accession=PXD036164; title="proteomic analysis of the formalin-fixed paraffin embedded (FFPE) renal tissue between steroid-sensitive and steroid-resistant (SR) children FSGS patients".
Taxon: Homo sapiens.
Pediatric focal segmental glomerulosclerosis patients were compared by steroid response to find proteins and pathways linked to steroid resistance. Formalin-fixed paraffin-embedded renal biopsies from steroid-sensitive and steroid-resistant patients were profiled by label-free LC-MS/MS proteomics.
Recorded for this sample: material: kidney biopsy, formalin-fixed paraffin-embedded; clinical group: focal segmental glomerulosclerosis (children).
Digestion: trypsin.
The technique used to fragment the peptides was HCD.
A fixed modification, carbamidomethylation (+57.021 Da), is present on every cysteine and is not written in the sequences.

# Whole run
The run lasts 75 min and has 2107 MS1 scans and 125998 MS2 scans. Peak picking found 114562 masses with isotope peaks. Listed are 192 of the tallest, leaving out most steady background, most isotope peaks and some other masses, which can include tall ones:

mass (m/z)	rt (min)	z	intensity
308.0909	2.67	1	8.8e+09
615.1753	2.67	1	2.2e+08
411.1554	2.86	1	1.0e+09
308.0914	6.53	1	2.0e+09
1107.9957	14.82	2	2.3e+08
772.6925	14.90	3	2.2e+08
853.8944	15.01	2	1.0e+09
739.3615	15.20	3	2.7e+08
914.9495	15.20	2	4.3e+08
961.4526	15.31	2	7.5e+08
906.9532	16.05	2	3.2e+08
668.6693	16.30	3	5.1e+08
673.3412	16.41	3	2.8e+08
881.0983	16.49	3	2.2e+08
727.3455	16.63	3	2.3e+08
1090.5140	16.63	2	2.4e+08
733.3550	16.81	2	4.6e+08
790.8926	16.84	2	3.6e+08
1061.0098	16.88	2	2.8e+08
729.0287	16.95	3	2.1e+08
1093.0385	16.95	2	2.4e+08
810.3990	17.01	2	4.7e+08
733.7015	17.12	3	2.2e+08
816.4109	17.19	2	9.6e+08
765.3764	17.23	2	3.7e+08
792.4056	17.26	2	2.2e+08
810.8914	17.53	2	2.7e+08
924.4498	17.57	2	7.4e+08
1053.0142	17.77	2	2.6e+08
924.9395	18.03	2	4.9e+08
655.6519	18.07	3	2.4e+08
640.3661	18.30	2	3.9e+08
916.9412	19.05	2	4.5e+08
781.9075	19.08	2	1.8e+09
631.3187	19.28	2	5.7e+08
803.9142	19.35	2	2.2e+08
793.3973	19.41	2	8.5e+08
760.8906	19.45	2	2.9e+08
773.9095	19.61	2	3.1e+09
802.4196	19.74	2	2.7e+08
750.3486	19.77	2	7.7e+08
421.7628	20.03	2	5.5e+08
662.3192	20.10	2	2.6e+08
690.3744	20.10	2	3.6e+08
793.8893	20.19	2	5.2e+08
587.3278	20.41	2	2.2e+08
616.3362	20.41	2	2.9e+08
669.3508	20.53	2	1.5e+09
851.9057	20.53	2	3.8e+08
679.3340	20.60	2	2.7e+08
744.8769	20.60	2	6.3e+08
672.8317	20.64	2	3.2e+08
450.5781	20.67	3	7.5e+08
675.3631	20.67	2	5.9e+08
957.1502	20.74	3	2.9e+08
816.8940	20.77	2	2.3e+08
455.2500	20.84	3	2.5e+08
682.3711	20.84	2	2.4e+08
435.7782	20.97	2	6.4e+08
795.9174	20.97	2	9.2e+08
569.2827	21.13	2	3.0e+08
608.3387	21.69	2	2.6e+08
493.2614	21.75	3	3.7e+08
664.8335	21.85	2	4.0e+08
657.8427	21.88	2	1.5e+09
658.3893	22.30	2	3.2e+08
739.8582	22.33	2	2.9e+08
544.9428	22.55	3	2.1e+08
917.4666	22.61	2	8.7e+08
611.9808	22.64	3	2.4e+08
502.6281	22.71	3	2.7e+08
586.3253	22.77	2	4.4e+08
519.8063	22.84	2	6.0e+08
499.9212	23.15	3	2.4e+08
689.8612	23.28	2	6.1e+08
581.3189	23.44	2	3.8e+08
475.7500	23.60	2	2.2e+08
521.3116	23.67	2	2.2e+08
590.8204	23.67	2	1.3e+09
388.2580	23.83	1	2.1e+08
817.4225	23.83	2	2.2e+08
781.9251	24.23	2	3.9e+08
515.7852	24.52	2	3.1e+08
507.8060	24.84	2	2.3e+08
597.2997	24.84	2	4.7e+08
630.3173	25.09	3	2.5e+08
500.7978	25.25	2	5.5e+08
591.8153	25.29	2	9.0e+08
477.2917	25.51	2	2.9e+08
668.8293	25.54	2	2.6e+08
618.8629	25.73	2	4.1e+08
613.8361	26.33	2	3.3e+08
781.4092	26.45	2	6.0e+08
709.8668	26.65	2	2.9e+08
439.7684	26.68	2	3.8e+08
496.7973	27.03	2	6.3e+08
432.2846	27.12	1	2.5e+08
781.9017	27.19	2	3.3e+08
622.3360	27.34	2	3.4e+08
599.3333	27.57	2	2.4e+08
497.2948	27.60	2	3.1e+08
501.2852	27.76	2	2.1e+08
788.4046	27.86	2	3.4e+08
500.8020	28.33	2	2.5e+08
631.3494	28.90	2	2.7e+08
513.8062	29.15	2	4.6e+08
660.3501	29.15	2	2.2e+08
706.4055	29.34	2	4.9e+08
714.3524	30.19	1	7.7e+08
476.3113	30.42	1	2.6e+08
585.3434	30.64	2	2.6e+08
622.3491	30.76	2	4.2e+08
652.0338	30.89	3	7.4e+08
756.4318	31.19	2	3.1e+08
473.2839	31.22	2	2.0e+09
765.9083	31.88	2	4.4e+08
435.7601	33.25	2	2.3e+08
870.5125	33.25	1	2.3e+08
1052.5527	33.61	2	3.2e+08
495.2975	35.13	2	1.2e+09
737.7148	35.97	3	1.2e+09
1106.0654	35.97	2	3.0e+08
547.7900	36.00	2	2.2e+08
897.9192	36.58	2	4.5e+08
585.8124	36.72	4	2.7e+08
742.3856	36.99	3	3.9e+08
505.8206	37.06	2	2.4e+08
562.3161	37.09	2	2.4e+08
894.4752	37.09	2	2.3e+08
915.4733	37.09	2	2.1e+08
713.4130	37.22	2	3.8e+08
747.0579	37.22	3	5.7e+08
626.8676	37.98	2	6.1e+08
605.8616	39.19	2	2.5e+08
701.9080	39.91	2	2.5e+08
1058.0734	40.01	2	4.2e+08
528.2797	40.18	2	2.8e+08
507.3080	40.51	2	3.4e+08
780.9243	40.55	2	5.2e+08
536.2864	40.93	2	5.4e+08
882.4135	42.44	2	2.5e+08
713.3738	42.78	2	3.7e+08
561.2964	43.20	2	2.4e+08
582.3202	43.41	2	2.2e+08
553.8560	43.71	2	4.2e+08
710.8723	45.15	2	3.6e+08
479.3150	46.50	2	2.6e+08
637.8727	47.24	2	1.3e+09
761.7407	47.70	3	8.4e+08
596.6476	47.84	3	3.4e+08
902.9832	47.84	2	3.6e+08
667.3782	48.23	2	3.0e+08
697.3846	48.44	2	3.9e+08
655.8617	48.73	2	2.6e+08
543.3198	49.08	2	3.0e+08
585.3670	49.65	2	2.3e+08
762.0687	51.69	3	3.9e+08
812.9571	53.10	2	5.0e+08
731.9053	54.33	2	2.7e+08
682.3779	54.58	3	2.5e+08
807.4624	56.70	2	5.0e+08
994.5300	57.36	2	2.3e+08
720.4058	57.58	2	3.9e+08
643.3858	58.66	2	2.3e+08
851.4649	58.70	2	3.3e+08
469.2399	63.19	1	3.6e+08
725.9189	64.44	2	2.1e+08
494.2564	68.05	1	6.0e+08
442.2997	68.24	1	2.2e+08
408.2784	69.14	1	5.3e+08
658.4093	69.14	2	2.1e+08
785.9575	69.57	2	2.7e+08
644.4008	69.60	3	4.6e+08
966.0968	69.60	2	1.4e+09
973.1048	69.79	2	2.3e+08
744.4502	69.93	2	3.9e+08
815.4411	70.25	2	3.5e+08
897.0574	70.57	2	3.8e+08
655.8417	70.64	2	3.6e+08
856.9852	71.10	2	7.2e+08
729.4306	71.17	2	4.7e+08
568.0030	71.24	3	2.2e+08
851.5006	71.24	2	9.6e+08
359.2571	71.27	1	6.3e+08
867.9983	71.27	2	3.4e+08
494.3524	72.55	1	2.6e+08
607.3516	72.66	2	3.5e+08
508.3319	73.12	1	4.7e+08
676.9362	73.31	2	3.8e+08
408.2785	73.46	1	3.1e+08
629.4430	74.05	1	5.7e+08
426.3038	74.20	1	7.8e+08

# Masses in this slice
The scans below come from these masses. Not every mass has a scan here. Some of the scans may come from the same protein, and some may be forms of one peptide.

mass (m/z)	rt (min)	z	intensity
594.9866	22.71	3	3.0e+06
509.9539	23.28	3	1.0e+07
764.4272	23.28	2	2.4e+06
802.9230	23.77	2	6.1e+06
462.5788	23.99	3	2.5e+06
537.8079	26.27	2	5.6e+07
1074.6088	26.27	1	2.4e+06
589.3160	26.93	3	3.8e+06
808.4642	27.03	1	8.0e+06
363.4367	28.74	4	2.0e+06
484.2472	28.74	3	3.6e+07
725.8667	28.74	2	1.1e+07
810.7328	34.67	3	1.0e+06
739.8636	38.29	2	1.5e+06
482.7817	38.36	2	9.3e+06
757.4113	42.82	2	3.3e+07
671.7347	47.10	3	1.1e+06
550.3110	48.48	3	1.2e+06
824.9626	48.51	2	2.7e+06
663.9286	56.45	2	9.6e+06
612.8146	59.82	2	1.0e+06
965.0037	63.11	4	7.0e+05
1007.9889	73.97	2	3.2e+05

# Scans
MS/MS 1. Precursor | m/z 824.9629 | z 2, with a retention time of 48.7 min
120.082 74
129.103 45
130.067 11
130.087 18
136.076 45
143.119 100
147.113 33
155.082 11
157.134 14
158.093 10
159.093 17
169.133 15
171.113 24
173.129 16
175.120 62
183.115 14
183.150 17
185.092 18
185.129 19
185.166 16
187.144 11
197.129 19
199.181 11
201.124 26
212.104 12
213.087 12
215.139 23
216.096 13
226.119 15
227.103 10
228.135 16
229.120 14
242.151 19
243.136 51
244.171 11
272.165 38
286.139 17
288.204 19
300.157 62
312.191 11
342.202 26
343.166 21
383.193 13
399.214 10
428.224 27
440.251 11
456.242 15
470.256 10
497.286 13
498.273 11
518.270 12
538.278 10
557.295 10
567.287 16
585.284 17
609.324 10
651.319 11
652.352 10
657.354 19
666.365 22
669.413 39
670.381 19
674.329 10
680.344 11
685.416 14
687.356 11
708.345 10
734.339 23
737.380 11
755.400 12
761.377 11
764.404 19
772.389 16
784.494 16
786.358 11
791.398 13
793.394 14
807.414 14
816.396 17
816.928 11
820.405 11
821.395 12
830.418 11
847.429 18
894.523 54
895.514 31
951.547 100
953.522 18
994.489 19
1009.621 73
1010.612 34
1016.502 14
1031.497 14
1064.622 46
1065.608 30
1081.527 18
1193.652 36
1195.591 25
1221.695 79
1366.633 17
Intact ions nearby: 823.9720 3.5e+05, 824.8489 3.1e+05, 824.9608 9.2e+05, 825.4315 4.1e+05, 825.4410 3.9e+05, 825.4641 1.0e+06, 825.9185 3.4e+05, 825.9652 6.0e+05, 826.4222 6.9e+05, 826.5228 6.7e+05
Ranking:
  N[Deamidated]GLGLELGPQPQGVLR - 98%
Matched peaks:
y1-NH3 158.093
y1 175.120
int(GLG) 228.135
b3 286.139
y2 288.204
int(GLE) 300.157
b4 343.166
b5 456.242
a6 557.295
b6-H2O 567.287
b6 585.284
y6 669.413
b8-H2O 737.380
b8 755.400
y8 894.523
y9 951.547
y10 1064.622
y11 1193.652

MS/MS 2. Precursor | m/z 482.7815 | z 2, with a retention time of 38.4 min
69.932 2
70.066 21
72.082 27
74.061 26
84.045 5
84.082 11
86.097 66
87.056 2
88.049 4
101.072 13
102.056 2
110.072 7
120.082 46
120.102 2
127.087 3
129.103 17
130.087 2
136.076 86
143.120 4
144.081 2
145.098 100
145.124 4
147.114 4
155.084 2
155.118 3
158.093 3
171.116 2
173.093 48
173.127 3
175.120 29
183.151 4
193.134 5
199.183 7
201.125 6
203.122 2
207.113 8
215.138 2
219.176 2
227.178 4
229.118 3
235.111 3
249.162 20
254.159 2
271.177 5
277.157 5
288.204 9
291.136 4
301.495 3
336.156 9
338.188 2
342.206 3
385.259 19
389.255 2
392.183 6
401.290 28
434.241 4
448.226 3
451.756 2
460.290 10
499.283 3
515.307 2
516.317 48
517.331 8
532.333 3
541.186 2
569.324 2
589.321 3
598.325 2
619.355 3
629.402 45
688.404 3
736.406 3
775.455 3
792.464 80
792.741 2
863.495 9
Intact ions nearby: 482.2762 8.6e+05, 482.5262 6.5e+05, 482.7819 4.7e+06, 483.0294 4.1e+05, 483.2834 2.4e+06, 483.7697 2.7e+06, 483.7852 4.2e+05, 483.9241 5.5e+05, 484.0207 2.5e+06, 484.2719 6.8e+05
Ranking:
  TAYLDLLR - 99%
Matched peaks:
a1 74.061
imm. L/I 86.097
imm. Y 136.076
a2 145.098
b2-H2O 155.084
y1-NH3 158.093
b2 173.093
y1 175.120
int(LL-CO) 199.183
int(LD-CO) 201.125
int(AY-CO) 207.113
int(LL) 227.178
int(LD) 229.118
int(AY) 235.111
int(YL-CO) 249.162
y2-NH3 271.177
int(YL) 277.157
y2 288.204
b3 336.156
int(LDL) 342.206
int(YLD) 392.183
y3 401.290
y4 516.317
y5 629.402
y6 792.464
y7 863.495

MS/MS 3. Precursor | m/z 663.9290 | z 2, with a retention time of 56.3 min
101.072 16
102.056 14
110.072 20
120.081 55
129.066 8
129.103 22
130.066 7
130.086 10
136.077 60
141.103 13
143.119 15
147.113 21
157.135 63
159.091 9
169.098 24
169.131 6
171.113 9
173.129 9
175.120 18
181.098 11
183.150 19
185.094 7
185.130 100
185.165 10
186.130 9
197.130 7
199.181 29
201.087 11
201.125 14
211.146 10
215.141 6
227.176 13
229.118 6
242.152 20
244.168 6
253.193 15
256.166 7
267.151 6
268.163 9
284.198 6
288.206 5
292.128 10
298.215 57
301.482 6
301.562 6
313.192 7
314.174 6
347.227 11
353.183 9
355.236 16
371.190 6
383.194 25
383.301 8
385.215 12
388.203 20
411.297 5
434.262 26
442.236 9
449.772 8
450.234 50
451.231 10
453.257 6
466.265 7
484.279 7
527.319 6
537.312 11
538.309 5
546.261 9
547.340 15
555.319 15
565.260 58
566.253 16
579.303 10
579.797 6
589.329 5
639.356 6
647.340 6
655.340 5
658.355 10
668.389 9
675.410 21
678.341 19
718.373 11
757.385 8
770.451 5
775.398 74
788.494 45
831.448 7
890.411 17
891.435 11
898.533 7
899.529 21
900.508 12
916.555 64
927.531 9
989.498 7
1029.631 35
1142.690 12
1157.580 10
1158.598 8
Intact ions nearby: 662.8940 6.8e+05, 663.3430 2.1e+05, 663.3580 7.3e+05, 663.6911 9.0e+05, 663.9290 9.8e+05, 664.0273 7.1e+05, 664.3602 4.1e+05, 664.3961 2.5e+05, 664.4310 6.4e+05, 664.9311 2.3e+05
Ranking:
  LALIQLQISSIK - 99%
Matched peaks:
imm. Q 101.072
y1-H2O 129.103
y1-NH3 130.086
y1 147.113
a2 157.135
b2 185.130
b3 298.215
y3 347.227
int(LIQ) 355.236
a4 383.301
b4 411.297
y4 434.262
y8-H2O²⁺ 449.772
y5 547.340
y6 675.410
y7 788.494
y8-H2O 898.533
y8-NH3 899.529
y8 916.555
y9 1029.631
Likely also present: AIAELGIYPAVDPLDSTSR, 3+, precursor 663.36. Ions: y1 175.120, b3 256.166, y4 450.234, b6 555.319, y5 565.260, y6 678.341, y7 775.398, y9 989.498, y11 1157.580

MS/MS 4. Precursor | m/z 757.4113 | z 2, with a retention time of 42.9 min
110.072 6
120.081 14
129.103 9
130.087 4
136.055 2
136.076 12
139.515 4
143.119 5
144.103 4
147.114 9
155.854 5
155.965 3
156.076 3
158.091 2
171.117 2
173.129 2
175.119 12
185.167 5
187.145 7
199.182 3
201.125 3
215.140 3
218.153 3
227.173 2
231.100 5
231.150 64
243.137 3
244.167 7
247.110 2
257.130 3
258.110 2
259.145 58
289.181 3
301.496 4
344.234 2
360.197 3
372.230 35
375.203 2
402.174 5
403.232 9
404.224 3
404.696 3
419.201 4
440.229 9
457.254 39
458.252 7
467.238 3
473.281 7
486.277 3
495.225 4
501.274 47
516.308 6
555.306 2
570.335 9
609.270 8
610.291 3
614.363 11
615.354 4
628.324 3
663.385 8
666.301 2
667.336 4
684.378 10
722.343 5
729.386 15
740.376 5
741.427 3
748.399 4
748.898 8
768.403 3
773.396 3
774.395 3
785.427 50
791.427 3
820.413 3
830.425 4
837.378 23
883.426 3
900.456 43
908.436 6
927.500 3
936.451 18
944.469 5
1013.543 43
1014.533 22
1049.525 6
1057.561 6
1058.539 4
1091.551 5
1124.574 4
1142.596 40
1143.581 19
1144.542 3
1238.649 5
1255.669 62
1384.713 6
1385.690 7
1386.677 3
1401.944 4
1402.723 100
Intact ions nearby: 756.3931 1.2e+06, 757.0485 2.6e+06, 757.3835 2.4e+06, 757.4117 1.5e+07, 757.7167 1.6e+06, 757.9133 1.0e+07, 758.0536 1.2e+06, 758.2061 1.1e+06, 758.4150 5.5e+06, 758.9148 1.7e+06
Ranking: unassigned

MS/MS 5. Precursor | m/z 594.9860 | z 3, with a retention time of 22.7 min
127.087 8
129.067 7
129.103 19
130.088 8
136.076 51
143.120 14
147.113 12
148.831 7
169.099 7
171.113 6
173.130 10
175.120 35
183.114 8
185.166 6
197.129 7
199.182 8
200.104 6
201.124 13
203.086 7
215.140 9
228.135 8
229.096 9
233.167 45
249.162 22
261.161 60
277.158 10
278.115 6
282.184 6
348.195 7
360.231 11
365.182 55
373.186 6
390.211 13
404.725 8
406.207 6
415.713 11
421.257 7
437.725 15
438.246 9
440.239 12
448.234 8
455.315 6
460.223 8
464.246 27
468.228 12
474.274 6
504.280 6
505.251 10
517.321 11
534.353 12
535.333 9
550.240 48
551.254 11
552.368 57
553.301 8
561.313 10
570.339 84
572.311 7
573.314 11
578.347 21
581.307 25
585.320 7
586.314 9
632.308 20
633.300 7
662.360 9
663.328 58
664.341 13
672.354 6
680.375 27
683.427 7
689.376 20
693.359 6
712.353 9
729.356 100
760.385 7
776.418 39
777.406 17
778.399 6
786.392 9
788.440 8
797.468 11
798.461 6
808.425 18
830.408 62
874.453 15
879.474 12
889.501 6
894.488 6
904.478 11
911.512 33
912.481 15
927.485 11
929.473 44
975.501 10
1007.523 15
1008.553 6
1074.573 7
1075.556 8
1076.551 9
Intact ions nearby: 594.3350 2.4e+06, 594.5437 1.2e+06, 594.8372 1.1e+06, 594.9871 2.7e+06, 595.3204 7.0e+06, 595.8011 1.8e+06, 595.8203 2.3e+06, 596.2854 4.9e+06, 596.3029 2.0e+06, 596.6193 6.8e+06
Ranking:
  SATHALVQAQLICSGAR - 99%
Matched peaks:
y1 175.120
y4-NH3 373.186
y4 390.211
b8²⁺ 404.725
int(HALV) 421.257
b9²⁺ 440.239
b5 468.228
y5 550.240
b6 581.307
b7-H2O 662.360
y6 663.328
b7 680.375
b15-H2O²⁺ 760.385
y7 776.418
b8 808.425
b9 879.474
y8 904.478
y9 975.501
b10 1007.523
Likely also present: LFVTPPEGSSR, 2+, precursor 595.32. Ions: b2 261.161, b3 360.231, y4 406.207, y6 632.308, y7 729.356, y8 830.408, y9 929.473

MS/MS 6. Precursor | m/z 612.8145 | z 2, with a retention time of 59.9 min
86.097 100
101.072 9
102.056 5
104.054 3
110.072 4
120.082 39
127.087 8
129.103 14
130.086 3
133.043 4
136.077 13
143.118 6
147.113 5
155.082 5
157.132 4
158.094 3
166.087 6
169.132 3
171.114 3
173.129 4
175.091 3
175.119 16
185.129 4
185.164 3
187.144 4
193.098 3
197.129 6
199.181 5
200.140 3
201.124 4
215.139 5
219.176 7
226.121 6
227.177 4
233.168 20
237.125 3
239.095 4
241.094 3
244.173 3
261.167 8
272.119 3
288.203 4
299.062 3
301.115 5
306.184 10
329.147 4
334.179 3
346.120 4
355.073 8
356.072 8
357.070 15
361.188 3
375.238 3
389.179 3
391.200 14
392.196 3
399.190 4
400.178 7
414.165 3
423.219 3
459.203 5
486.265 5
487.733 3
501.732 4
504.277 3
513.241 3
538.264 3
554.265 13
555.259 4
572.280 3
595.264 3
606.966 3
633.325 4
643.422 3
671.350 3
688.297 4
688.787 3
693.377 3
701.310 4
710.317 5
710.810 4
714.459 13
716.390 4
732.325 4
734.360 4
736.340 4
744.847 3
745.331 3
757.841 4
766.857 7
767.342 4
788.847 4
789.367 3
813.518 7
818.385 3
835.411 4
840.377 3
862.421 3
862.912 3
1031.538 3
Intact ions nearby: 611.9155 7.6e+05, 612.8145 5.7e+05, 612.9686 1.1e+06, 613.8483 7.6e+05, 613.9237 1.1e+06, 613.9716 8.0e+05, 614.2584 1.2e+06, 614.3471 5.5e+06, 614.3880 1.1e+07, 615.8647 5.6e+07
Ranking:
  GCQLLVYPGAF - 75%
Matched peaks:
imm. L/I 86.097
imm. Q 101.072
imm. F 120.082
imm. C(cam) 133.043
imm. Y 136.077
y1 166.087
int(PGA) 226.121
y2 237.125
b3 346.120
y4 391.200
b4 459.203
y5 554.265
b5-NH3 555.259
b5 572.280
b6 671.350

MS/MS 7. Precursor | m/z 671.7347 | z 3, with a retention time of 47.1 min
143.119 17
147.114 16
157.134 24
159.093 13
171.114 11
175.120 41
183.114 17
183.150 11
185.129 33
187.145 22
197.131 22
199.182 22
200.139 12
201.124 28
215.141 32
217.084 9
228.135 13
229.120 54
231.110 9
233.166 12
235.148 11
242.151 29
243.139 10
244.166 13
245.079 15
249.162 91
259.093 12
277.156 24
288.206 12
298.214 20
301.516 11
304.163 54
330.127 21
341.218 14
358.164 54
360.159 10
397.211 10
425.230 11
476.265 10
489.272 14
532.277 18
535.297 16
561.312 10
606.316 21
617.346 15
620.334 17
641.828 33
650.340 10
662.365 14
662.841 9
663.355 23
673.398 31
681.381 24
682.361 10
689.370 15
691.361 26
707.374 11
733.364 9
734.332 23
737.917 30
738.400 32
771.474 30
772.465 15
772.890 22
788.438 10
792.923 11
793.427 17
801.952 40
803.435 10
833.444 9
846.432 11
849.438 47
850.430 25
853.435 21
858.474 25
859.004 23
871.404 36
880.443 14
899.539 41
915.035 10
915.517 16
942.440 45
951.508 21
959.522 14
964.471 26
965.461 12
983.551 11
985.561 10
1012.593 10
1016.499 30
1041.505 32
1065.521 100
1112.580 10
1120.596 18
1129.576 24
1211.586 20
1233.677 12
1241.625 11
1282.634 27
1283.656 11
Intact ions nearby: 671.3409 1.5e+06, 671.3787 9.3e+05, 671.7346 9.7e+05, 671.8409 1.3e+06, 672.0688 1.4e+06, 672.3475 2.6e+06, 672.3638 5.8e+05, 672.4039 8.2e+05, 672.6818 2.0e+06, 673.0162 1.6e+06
Against scan 3, the neutral mass is about 686.34 Da heavier. The peaks in common include scan 3's b2 and b3. Shifted by that mass: that scan's y1 to 833.444 (y7 here), y4 to 1120.596 (y10 here), y5 to 1233.677 (y11 here).
Ranking:
  LALIQLQISSIK[Methyl]SDNVTR - 70%
  LALIQLQISSIKSD[Methyl]NVTR - 20%
The peaks do not settle the modification site.
Matched peaks (top candidate):
a2 157.134
y1 175.120
b2 185.129
b3 298.214
y4 489.272
y11²⁺ 617.346
y12²⁺ 681.381
y13²⁺ 737.917
y14-NH3²⁺ 793.427
y14²⁺ 801.952
y7 833.444
y15²⁺ 858.474
y16²⁺ 915.035
y10 1120.596
y11 1233.677

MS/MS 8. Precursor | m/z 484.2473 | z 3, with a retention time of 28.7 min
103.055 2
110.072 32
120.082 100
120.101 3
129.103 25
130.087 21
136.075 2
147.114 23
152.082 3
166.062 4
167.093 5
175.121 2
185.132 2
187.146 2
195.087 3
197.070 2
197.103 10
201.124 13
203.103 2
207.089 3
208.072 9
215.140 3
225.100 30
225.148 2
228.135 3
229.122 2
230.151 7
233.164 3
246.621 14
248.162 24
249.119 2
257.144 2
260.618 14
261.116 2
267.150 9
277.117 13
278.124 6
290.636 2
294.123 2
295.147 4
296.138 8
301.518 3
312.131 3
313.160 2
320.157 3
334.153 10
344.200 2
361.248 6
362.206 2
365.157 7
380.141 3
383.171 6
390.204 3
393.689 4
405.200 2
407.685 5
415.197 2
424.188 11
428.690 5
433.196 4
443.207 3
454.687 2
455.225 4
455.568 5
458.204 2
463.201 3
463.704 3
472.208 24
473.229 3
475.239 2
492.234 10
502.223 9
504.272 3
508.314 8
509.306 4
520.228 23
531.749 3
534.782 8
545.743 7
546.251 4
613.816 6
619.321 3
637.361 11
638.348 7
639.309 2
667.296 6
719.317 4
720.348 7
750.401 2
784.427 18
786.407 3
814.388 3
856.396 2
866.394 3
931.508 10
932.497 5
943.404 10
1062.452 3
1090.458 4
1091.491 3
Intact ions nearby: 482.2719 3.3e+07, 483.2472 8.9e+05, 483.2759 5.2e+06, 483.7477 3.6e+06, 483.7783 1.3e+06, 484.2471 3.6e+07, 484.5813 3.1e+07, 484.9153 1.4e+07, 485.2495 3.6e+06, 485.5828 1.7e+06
Ranking:
  SHSAHFFEFLTK - 99%
Matched peaks:
imm. H 110.072
imm. F 120.082
y1-H2O 129.103
y1-NH3 130.087
y1 147.114
int(LT-CO) 187.146
a2 197.103
b2-H2O 207.089
int(LT) 215.140
b2 225.100
y2-H2O 230.151
y2 248.162
b5²⁺ 260.618
int(FF-CO) 267.150
int(FE) 277.117
int(HSA-H2O) 278.124
b3-H2O 294.123
int(FF) 295.147
int(HSA) 296.138
b3 312.131
b6²⁺ 334.153
int(FLT-H2O) 344.200
y3 361.248
int(FLT) 362.206
b4-H2O 365.157
b4 383.171
int(EFL) 390.204
b7²⁺ 407.685
int(FFE) 424.188
int(HSAH) 433.196
int(SAHF) 443.207
b8-H2O²⁺ 463.201
b8-H2O²⁺+i 463.704
b8²⁺ 472.208
a5 492.234
b5-H2O 502.223
y4 508.314
b5 520.228
y8²⁺ 534.782
b9²⁺ 545.743
y10²⁺ 613.816
y5 637.361
b6 667.296
y6 784.427
b8 943.404

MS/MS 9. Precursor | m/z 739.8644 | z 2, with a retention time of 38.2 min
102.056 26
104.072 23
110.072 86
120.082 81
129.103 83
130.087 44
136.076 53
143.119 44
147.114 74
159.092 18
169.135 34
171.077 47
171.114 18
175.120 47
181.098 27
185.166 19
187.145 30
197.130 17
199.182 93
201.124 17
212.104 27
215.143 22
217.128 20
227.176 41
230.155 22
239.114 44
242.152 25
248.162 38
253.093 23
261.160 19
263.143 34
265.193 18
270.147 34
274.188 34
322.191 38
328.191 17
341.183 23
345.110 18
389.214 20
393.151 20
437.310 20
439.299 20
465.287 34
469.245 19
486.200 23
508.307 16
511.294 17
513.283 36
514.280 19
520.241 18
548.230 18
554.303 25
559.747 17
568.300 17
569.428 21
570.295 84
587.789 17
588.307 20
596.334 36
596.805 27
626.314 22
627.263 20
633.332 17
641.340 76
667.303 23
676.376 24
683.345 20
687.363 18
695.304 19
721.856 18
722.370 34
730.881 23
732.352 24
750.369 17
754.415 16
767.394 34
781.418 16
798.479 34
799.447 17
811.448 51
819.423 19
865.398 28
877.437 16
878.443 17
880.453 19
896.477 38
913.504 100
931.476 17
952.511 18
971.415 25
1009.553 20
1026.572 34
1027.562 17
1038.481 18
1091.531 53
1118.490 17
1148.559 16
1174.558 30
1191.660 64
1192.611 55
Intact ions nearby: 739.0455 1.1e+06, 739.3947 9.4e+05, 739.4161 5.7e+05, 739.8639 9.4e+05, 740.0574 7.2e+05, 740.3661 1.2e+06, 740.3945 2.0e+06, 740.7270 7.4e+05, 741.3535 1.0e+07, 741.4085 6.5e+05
Relative to scan 8, the neutral mass is about 27.99 Da heavier. Recurring here: scan 8's y1, y2 and y4. Moved by the same mass, divided by the ion's charge: scan 8's b2 to 253.093, b5 to 548.230, b6 to 695.304, b8 to 971.415, b8²⁺ to 486.200.
Ranking:
  [Formyl]-SHSAHFFEFLTK - 75%
  S[Formyl]HSAHFFEFLTK - 5%
The peaks do not settle the modification site.
Matched peaks (top candidate):
imm. E 102.056
imm. H 110.072
imm. F 120.082
y1-H2O 129.103
y1-NH3 130.087
y1 147.114
y2-H2O 230.155
y2 248.162
b2 253.093
b4-H2O 393.151
b8²⁺ 486.200
y4 508.307
b5 548.230
b9²⁺ 559.747
y9²⁺ 570.295
a6 667.303
b6 695.304
y6-NH3 767.394
y7-H2O 913.504
y7 931.476
b8 971.415
b9 1118.490

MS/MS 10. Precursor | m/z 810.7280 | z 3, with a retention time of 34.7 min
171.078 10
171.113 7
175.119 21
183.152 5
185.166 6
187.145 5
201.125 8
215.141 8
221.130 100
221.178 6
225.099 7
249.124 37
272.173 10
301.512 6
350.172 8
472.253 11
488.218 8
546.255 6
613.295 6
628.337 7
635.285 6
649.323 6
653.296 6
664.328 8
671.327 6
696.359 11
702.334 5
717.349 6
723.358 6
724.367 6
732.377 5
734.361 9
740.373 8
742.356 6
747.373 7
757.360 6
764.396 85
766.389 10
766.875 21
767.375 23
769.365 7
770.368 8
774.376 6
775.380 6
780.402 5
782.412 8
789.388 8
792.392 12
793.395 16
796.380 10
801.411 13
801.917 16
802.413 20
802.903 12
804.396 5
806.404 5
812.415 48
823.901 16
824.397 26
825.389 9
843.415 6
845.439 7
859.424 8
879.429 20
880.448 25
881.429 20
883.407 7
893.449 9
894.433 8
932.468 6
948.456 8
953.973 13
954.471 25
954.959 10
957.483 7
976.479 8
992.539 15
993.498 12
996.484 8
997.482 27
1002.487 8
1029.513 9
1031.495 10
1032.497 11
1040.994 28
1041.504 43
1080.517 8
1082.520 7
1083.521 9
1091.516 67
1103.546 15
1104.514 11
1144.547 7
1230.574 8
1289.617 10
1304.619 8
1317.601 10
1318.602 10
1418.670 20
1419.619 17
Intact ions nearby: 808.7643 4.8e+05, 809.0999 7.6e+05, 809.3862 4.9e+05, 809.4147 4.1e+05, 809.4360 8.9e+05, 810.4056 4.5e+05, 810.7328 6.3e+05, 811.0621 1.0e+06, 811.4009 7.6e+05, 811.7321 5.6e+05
Ranking:
  TFTSSFLNSRPTPDDPYEVTR - 90%
Matched peaks:
y1 175.119
int(VT) 201.125
a2 221.130
b2 249.124
b3 350.172
y9²⁺ 546.255
y5-H2O 649.323
b6-H2O 653.296
y12²⁺ 723.358
y6-NH3 747.373
y6 764.396
b7-H2O 766.389
y13²⁺ 766.875
b14-H2O²⁺ 767.375
y14²⁺ 823.901
y14²⁺+i 824.397
b15-NH3²⁺ 825.389
y7 879.429
y15²⁺ 880.448
y16²⁺ 953.973
y16²⁺+i 954.471
b17-H2O²⁺ 954.959
y17²⁺ 997.482
y18-NH3²⁺ 1032.497
y18²⁺ 1040.994
y18²⁺+i 1041.504
y19-H2O²⁺ 1082.520
y9 1091.516
y11 1289.617

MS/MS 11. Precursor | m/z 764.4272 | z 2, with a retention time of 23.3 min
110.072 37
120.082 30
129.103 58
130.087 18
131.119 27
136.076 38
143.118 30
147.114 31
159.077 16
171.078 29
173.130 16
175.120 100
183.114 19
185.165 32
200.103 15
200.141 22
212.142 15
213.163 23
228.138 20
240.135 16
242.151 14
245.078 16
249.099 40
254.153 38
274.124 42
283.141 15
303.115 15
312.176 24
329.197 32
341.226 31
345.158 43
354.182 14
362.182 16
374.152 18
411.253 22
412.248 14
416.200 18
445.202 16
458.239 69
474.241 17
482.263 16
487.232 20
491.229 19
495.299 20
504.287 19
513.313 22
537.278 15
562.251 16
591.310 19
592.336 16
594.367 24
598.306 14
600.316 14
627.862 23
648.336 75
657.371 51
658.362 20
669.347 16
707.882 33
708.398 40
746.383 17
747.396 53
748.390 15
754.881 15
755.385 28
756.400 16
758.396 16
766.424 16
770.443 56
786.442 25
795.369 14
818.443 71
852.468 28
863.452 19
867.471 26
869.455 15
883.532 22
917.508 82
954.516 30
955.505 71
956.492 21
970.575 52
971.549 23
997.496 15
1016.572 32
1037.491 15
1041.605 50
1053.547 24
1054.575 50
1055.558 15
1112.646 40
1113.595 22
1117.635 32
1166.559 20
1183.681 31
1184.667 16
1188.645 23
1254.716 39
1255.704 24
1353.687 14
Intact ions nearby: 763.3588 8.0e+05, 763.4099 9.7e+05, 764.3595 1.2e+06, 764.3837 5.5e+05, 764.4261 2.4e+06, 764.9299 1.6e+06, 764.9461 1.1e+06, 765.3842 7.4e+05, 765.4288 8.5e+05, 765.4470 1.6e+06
Ranking:
  LCAAAASILGK[Methyl]PADR - 85%
Matched peaks:
y1 175.120
b2 274.124
int(CAA) 303.115
b3 345.158
int(CAAA) 374.152
b4 416.200
y4 458.239
b5 487.232
y12²⁺ 592.336
y13²⁺ 627.862
y6 657.371
y14²⁺ 707.882
b8 758.396
y7 770.443
y8 883.532
y9 970.575
y10 1041.605
y11 1112.646
y12 1183.681
y13 1254.716

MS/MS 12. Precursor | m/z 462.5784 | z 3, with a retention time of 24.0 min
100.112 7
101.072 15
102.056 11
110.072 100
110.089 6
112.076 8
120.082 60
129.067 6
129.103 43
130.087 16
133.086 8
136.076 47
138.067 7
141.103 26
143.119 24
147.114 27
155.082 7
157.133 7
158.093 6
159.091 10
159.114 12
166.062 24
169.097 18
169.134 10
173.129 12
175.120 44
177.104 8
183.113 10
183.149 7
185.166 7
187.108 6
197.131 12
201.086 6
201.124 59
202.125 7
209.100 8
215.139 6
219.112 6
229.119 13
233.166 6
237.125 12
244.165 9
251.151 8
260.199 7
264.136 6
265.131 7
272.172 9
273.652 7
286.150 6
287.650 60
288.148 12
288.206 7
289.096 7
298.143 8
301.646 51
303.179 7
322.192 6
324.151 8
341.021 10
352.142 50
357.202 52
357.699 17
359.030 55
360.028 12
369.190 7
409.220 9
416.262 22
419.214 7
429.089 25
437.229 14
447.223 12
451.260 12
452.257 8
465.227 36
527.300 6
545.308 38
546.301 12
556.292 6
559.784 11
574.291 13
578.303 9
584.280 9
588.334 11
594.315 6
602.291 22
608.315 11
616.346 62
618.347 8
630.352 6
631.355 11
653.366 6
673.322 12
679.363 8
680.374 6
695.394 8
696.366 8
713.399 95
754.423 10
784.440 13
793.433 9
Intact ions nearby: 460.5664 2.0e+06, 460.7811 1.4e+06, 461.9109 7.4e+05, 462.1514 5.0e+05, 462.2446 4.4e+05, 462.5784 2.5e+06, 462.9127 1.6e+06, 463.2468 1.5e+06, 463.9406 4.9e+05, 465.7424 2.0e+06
Ranking:
  [Formyl]-HWLHAPAELQR - 85%
Matched peaks:
imm. Q 101.072
imm. E 102.056
imm. H 110.072
a1 138.067
int(AP-CO) 141.103
y1-NH3 158.093
imm. W 159.091
b1 166.062
int(AP) 169.097
y1 175.120
int(AE) 201.086
int(LH) 251.151
y2-NH3 286.150
int(PAE) 298.143
b4²⁺ 301.646
y2 303.179
int(LHA) 322.192
a2 324.151
b2 352.142
y6²⁺ 357.202
y3 416.262
a3 437.229
b3-H2O 447.223
b3 465.227
y4-H2O 527.300
y4 545.308
a4 574.291
b4-H2O 584.280
b4 602.291
y5 616.346
b5 673.322
y6-H2O 695.394
y6-NH3 696.366
y6 713.399
y7 784.440

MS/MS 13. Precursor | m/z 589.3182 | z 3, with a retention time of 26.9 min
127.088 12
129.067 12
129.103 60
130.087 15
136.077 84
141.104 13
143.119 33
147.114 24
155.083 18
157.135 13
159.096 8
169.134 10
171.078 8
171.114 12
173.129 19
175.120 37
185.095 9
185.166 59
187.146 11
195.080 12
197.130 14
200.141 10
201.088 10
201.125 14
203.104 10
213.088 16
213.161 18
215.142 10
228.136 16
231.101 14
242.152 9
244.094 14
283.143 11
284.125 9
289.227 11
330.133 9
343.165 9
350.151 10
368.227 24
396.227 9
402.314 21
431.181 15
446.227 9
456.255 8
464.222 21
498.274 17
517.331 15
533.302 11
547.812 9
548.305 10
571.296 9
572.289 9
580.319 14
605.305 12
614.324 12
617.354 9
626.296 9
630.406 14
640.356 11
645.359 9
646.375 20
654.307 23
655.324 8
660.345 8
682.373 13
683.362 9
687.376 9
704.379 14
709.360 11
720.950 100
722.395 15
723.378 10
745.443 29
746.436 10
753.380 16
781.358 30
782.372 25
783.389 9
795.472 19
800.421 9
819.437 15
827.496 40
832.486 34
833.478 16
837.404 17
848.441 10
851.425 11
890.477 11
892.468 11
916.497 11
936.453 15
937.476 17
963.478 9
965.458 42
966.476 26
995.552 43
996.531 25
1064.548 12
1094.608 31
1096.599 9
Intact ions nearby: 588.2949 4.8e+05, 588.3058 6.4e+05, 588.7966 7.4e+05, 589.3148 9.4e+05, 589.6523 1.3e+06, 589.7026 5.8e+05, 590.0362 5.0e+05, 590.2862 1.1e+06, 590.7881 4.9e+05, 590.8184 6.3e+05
Ranking:
  AGTEEAIVYSDIDLK[Methyl]K - 90%
Matched peaks:
b2 129.067
y1-H2O 129.103
y1-NH3 130.087
imm. Y 136.077
y1 147.114
y2 289.227
int(EEA) 330.133
y3 402.314
int(TEEA) 431.181
y8²⁺ 498.274
y4 517.331
y9²⁺ 547.812
y5 630.406
b7-H2O 654.307
y12²⁺ 704.379
y6 745.443
b8-H2O 753.380
y14²⁺ 819.437
y7 832.486
y8 995.552
y9 1094.608

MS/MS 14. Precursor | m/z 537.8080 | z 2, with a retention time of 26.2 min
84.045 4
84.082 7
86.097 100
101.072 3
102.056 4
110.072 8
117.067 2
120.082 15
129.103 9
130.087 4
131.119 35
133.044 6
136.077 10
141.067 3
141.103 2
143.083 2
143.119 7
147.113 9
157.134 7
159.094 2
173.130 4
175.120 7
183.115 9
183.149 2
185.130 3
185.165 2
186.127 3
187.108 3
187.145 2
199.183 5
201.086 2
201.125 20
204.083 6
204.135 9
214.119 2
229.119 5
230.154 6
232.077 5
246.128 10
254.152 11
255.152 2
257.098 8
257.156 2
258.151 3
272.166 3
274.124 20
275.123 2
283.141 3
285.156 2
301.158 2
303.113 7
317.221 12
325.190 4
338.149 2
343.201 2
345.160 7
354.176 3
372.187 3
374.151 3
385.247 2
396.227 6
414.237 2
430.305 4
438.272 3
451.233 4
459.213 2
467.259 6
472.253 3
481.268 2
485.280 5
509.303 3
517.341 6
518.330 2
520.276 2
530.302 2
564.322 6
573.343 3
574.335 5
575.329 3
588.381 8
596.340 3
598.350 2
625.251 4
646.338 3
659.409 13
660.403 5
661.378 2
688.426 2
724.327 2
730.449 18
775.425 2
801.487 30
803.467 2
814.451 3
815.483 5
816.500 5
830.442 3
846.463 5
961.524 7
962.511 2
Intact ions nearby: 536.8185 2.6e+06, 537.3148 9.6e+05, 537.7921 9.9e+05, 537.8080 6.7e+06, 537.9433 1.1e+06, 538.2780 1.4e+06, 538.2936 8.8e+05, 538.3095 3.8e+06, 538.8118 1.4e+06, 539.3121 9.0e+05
Relative to scan 11, the neutral mass is about 453.24 Da lighter. Shared peaks include scan 11's b2 and b3. Shifted by that mass: that scan's y6 to 204.135 (y2 here), y8 to 430.305 (y4 here), y9 to 517.341 (y5 here), y10 to 588.381 (y6 here), y11 to 659.409 (y7 here).
Ranking:
  LCAAAASILGK - 99%
Matched peaks:
imm. K-NH3 84.082
imm. L/I 86.097
y1-H2O 129.103
y1-NH3 130.087
imm. C(cam) 133.044
int(AA) 143.083
y1 147.113
int(SI-CO) 173.130
int(SI-H2O) 183.115
y2-H2O 186.127
y2-NH3 187.108
int(SI) 201.125
int(CA-CO) 204.083
y2 204.135
int(AAA) 214.119
int(CA) 232.077
a2 246.128
b2 274.124
int(AAAA) 285.156
int(CAA) 303.113
y3 317.221
int(AASI) 343.201
b3 345.160
int(CAAA) 374.151
int(ASIL) 385.247
y4 430.305
y10-H2O²⁺ 472.253
y10²⁺ 481.268
y5 517.341
y6 588.381
y7 659.409
y8 730.449
y9 801.487
y10 961.524

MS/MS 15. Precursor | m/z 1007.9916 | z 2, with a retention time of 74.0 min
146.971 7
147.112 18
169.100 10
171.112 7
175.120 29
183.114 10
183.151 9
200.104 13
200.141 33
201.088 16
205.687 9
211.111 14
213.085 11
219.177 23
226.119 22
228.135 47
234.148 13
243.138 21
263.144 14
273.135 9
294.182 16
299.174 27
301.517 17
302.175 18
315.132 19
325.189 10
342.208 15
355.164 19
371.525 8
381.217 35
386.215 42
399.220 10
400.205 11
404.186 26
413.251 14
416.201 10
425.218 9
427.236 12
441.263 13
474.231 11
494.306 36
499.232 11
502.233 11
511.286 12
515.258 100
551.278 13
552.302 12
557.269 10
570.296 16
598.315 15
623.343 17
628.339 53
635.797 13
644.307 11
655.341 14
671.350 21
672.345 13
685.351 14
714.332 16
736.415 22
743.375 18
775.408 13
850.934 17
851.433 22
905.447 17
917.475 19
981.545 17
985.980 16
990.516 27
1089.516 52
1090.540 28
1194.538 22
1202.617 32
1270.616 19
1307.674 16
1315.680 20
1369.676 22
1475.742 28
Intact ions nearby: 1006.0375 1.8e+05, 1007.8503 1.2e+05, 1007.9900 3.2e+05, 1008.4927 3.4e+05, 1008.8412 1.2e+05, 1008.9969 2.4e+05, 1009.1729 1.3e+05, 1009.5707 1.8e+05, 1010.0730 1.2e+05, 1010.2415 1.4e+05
Ranking:
  AENPQCLLGDFVTEFFK - 99%
Matched peaks:
y1 147.112
b2 201.088
y2 294.182
b3 315.132
y4 570.296
y5 671.350
y14²⁺ 850.934
y14²⁺+i 851.433
y7 917.475
y9 1089.516
y10 1202.617
y11 1315.680
y12 1475.742

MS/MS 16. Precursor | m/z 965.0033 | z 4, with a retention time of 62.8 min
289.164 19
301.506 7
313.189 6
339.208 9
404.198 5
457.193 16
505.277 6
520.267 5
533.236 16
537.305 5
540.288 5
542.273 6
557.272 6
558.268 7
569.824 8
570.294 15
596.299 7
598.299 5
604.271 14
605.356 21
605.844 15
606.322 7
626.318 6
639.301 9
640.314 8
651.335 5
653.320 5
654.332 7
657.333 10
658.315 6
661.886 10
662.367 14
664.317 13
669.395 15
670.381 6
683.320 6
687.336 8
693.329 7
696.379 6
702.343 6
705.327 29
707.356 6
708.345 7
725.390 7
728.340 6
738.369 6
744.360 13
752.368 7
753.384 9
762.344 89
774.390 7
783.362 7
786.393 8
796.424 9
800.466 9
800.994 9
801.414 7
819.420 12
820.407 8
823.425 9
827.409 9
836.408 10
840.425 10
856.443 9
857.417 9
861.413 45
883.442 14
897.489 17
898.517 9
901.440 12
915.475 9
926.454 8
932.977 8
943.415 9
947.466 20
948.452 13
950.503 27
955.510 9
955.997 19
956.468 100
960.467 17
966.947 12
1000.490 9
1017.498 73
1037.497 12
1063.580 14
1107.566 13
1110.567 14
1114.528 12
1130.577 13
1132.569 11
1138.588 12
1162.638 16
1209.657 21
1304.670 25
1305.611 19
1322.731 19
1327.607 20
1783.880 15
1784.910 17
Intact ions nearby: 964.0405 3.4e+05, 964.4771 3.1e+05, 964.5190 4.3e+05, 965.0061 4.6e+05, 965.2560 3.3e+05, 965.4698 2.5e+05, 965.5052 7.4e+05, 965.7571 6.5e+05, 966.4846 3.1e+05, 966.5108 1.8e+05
Ranking:
  VNVTVRPGLAMALSGSTEPCAQLSISSIGVVGTAEDNR - 90%
Matched peaks:
y2 289.164
b3 313.189
y4 533.236
y11-NH3²⁺ 557.272
b11²⁺ 569.824
y5 604.271
b13²⁺ 661.886
b6 669.395
y6 705.327
b15-NH3²⁺ 725.390
y15-NH3²⁺ 744.360
y7 762.344
y8 861.413
y9 960.467
y10 1017.498
y20²⁺ 1037.497
y11 1130.577
b12 1209.657
b36²⁺ 1784.910

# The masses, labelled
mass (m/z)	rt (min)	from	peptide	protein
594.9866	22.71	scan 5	SATHALVQAQLICSGAR	ACOX2
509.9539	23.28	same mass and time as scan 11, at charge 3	LCAAAASILGK[Methyl]PADR	DDT (or a close relative)
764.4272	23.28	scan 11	LCAAAASILGK[Methyl]PADR	DDT (or a close relative)
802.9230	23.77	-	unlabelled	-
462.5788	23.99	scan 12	[Formyl]-HWLHAPAELQR	ACY3
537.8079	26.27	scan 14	LCAAAASILGK	DDT (or a close relative)
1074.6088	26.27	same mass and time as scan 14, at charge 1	LCAAAASILGK	DDT (or a close relative)
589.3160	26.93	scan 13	AGTEEAIVYSDIDLK[Methyl]K	NIT2
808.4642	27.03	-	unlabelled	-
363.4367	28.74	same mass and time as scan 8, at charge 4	SHSAHFFEFLTK	DDT (or a close relative)
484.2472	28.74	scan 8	SHSAHFFEFLTK	DDT (or a close relative)
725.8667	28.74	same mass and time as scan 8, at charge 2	SHSAHFFEFLTK	DDT (or a close relative)
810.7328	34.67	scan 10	TFTSSFLNSRPTPDDPYEVTR	ACY3
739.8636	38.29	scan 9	[Formyl]-SHSAHFFEFLTK (site uncertain)	DDT (or a close relative)
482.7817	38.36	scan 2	TAYLDLLR	ACOX2
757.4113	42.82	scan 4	unlabelled	-
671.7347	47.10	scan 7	LALIQLQISSIK[Methyl]SDNVTR (site uncertain)	NIT2
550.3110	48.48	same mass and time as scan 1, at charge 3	N[Deamidated]GLGLELGPQPQGVLR	ACY3
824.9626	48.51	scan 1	N[Deamidated]GLGLELGPQPQGVLR	ACY3
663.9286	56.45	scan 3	LALIQLQISSIK	NIT2
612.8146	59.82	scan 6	GCQLLVYPGAF (uncertain)	NIT2, if the peptide is right
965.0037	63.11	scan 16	VNVTVRPGLAMALSGSTEPCAQLSISSIGVVGTAEDNR	DDT (or a close relative)
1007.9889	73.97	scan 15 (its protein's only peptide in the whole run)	AENPQCLLGDFVTEFFK	RAB3GAP1 (rests on one peptide)

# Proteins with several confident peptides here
- Scans 1, 10 and 12: 3 peptides of N-acyl-aromatic-L-amino acid amidohydrolase (carboxylate-forming) (ACY3, Q96HD9). These scans cover residues 33-43, 72-92 and 173-188 of its 319 residues.
- Scans 2 and 5: 2 peptides of Peroxisomal acyl-coenzyme A oxidase 2 (ACOX2, Q99424). These scans cover residues 198-214 and 607-614 of its 681 residues.
- Scans 3, 7 and 13: 3 peptides of Omega-amidase NIT2 (NIT2, Q9NQR4). These scans cover residues 6-23 and 235-250 of its 276 residues. Scan 6 may belong here too.
- Scans 8, 9, 11, 14 and 16: 4 peptides of D-dopachrome decarboxylase (DDT, P30046). These scans cover residues 23-87 of its 118 residues. Each could also come from a close relative.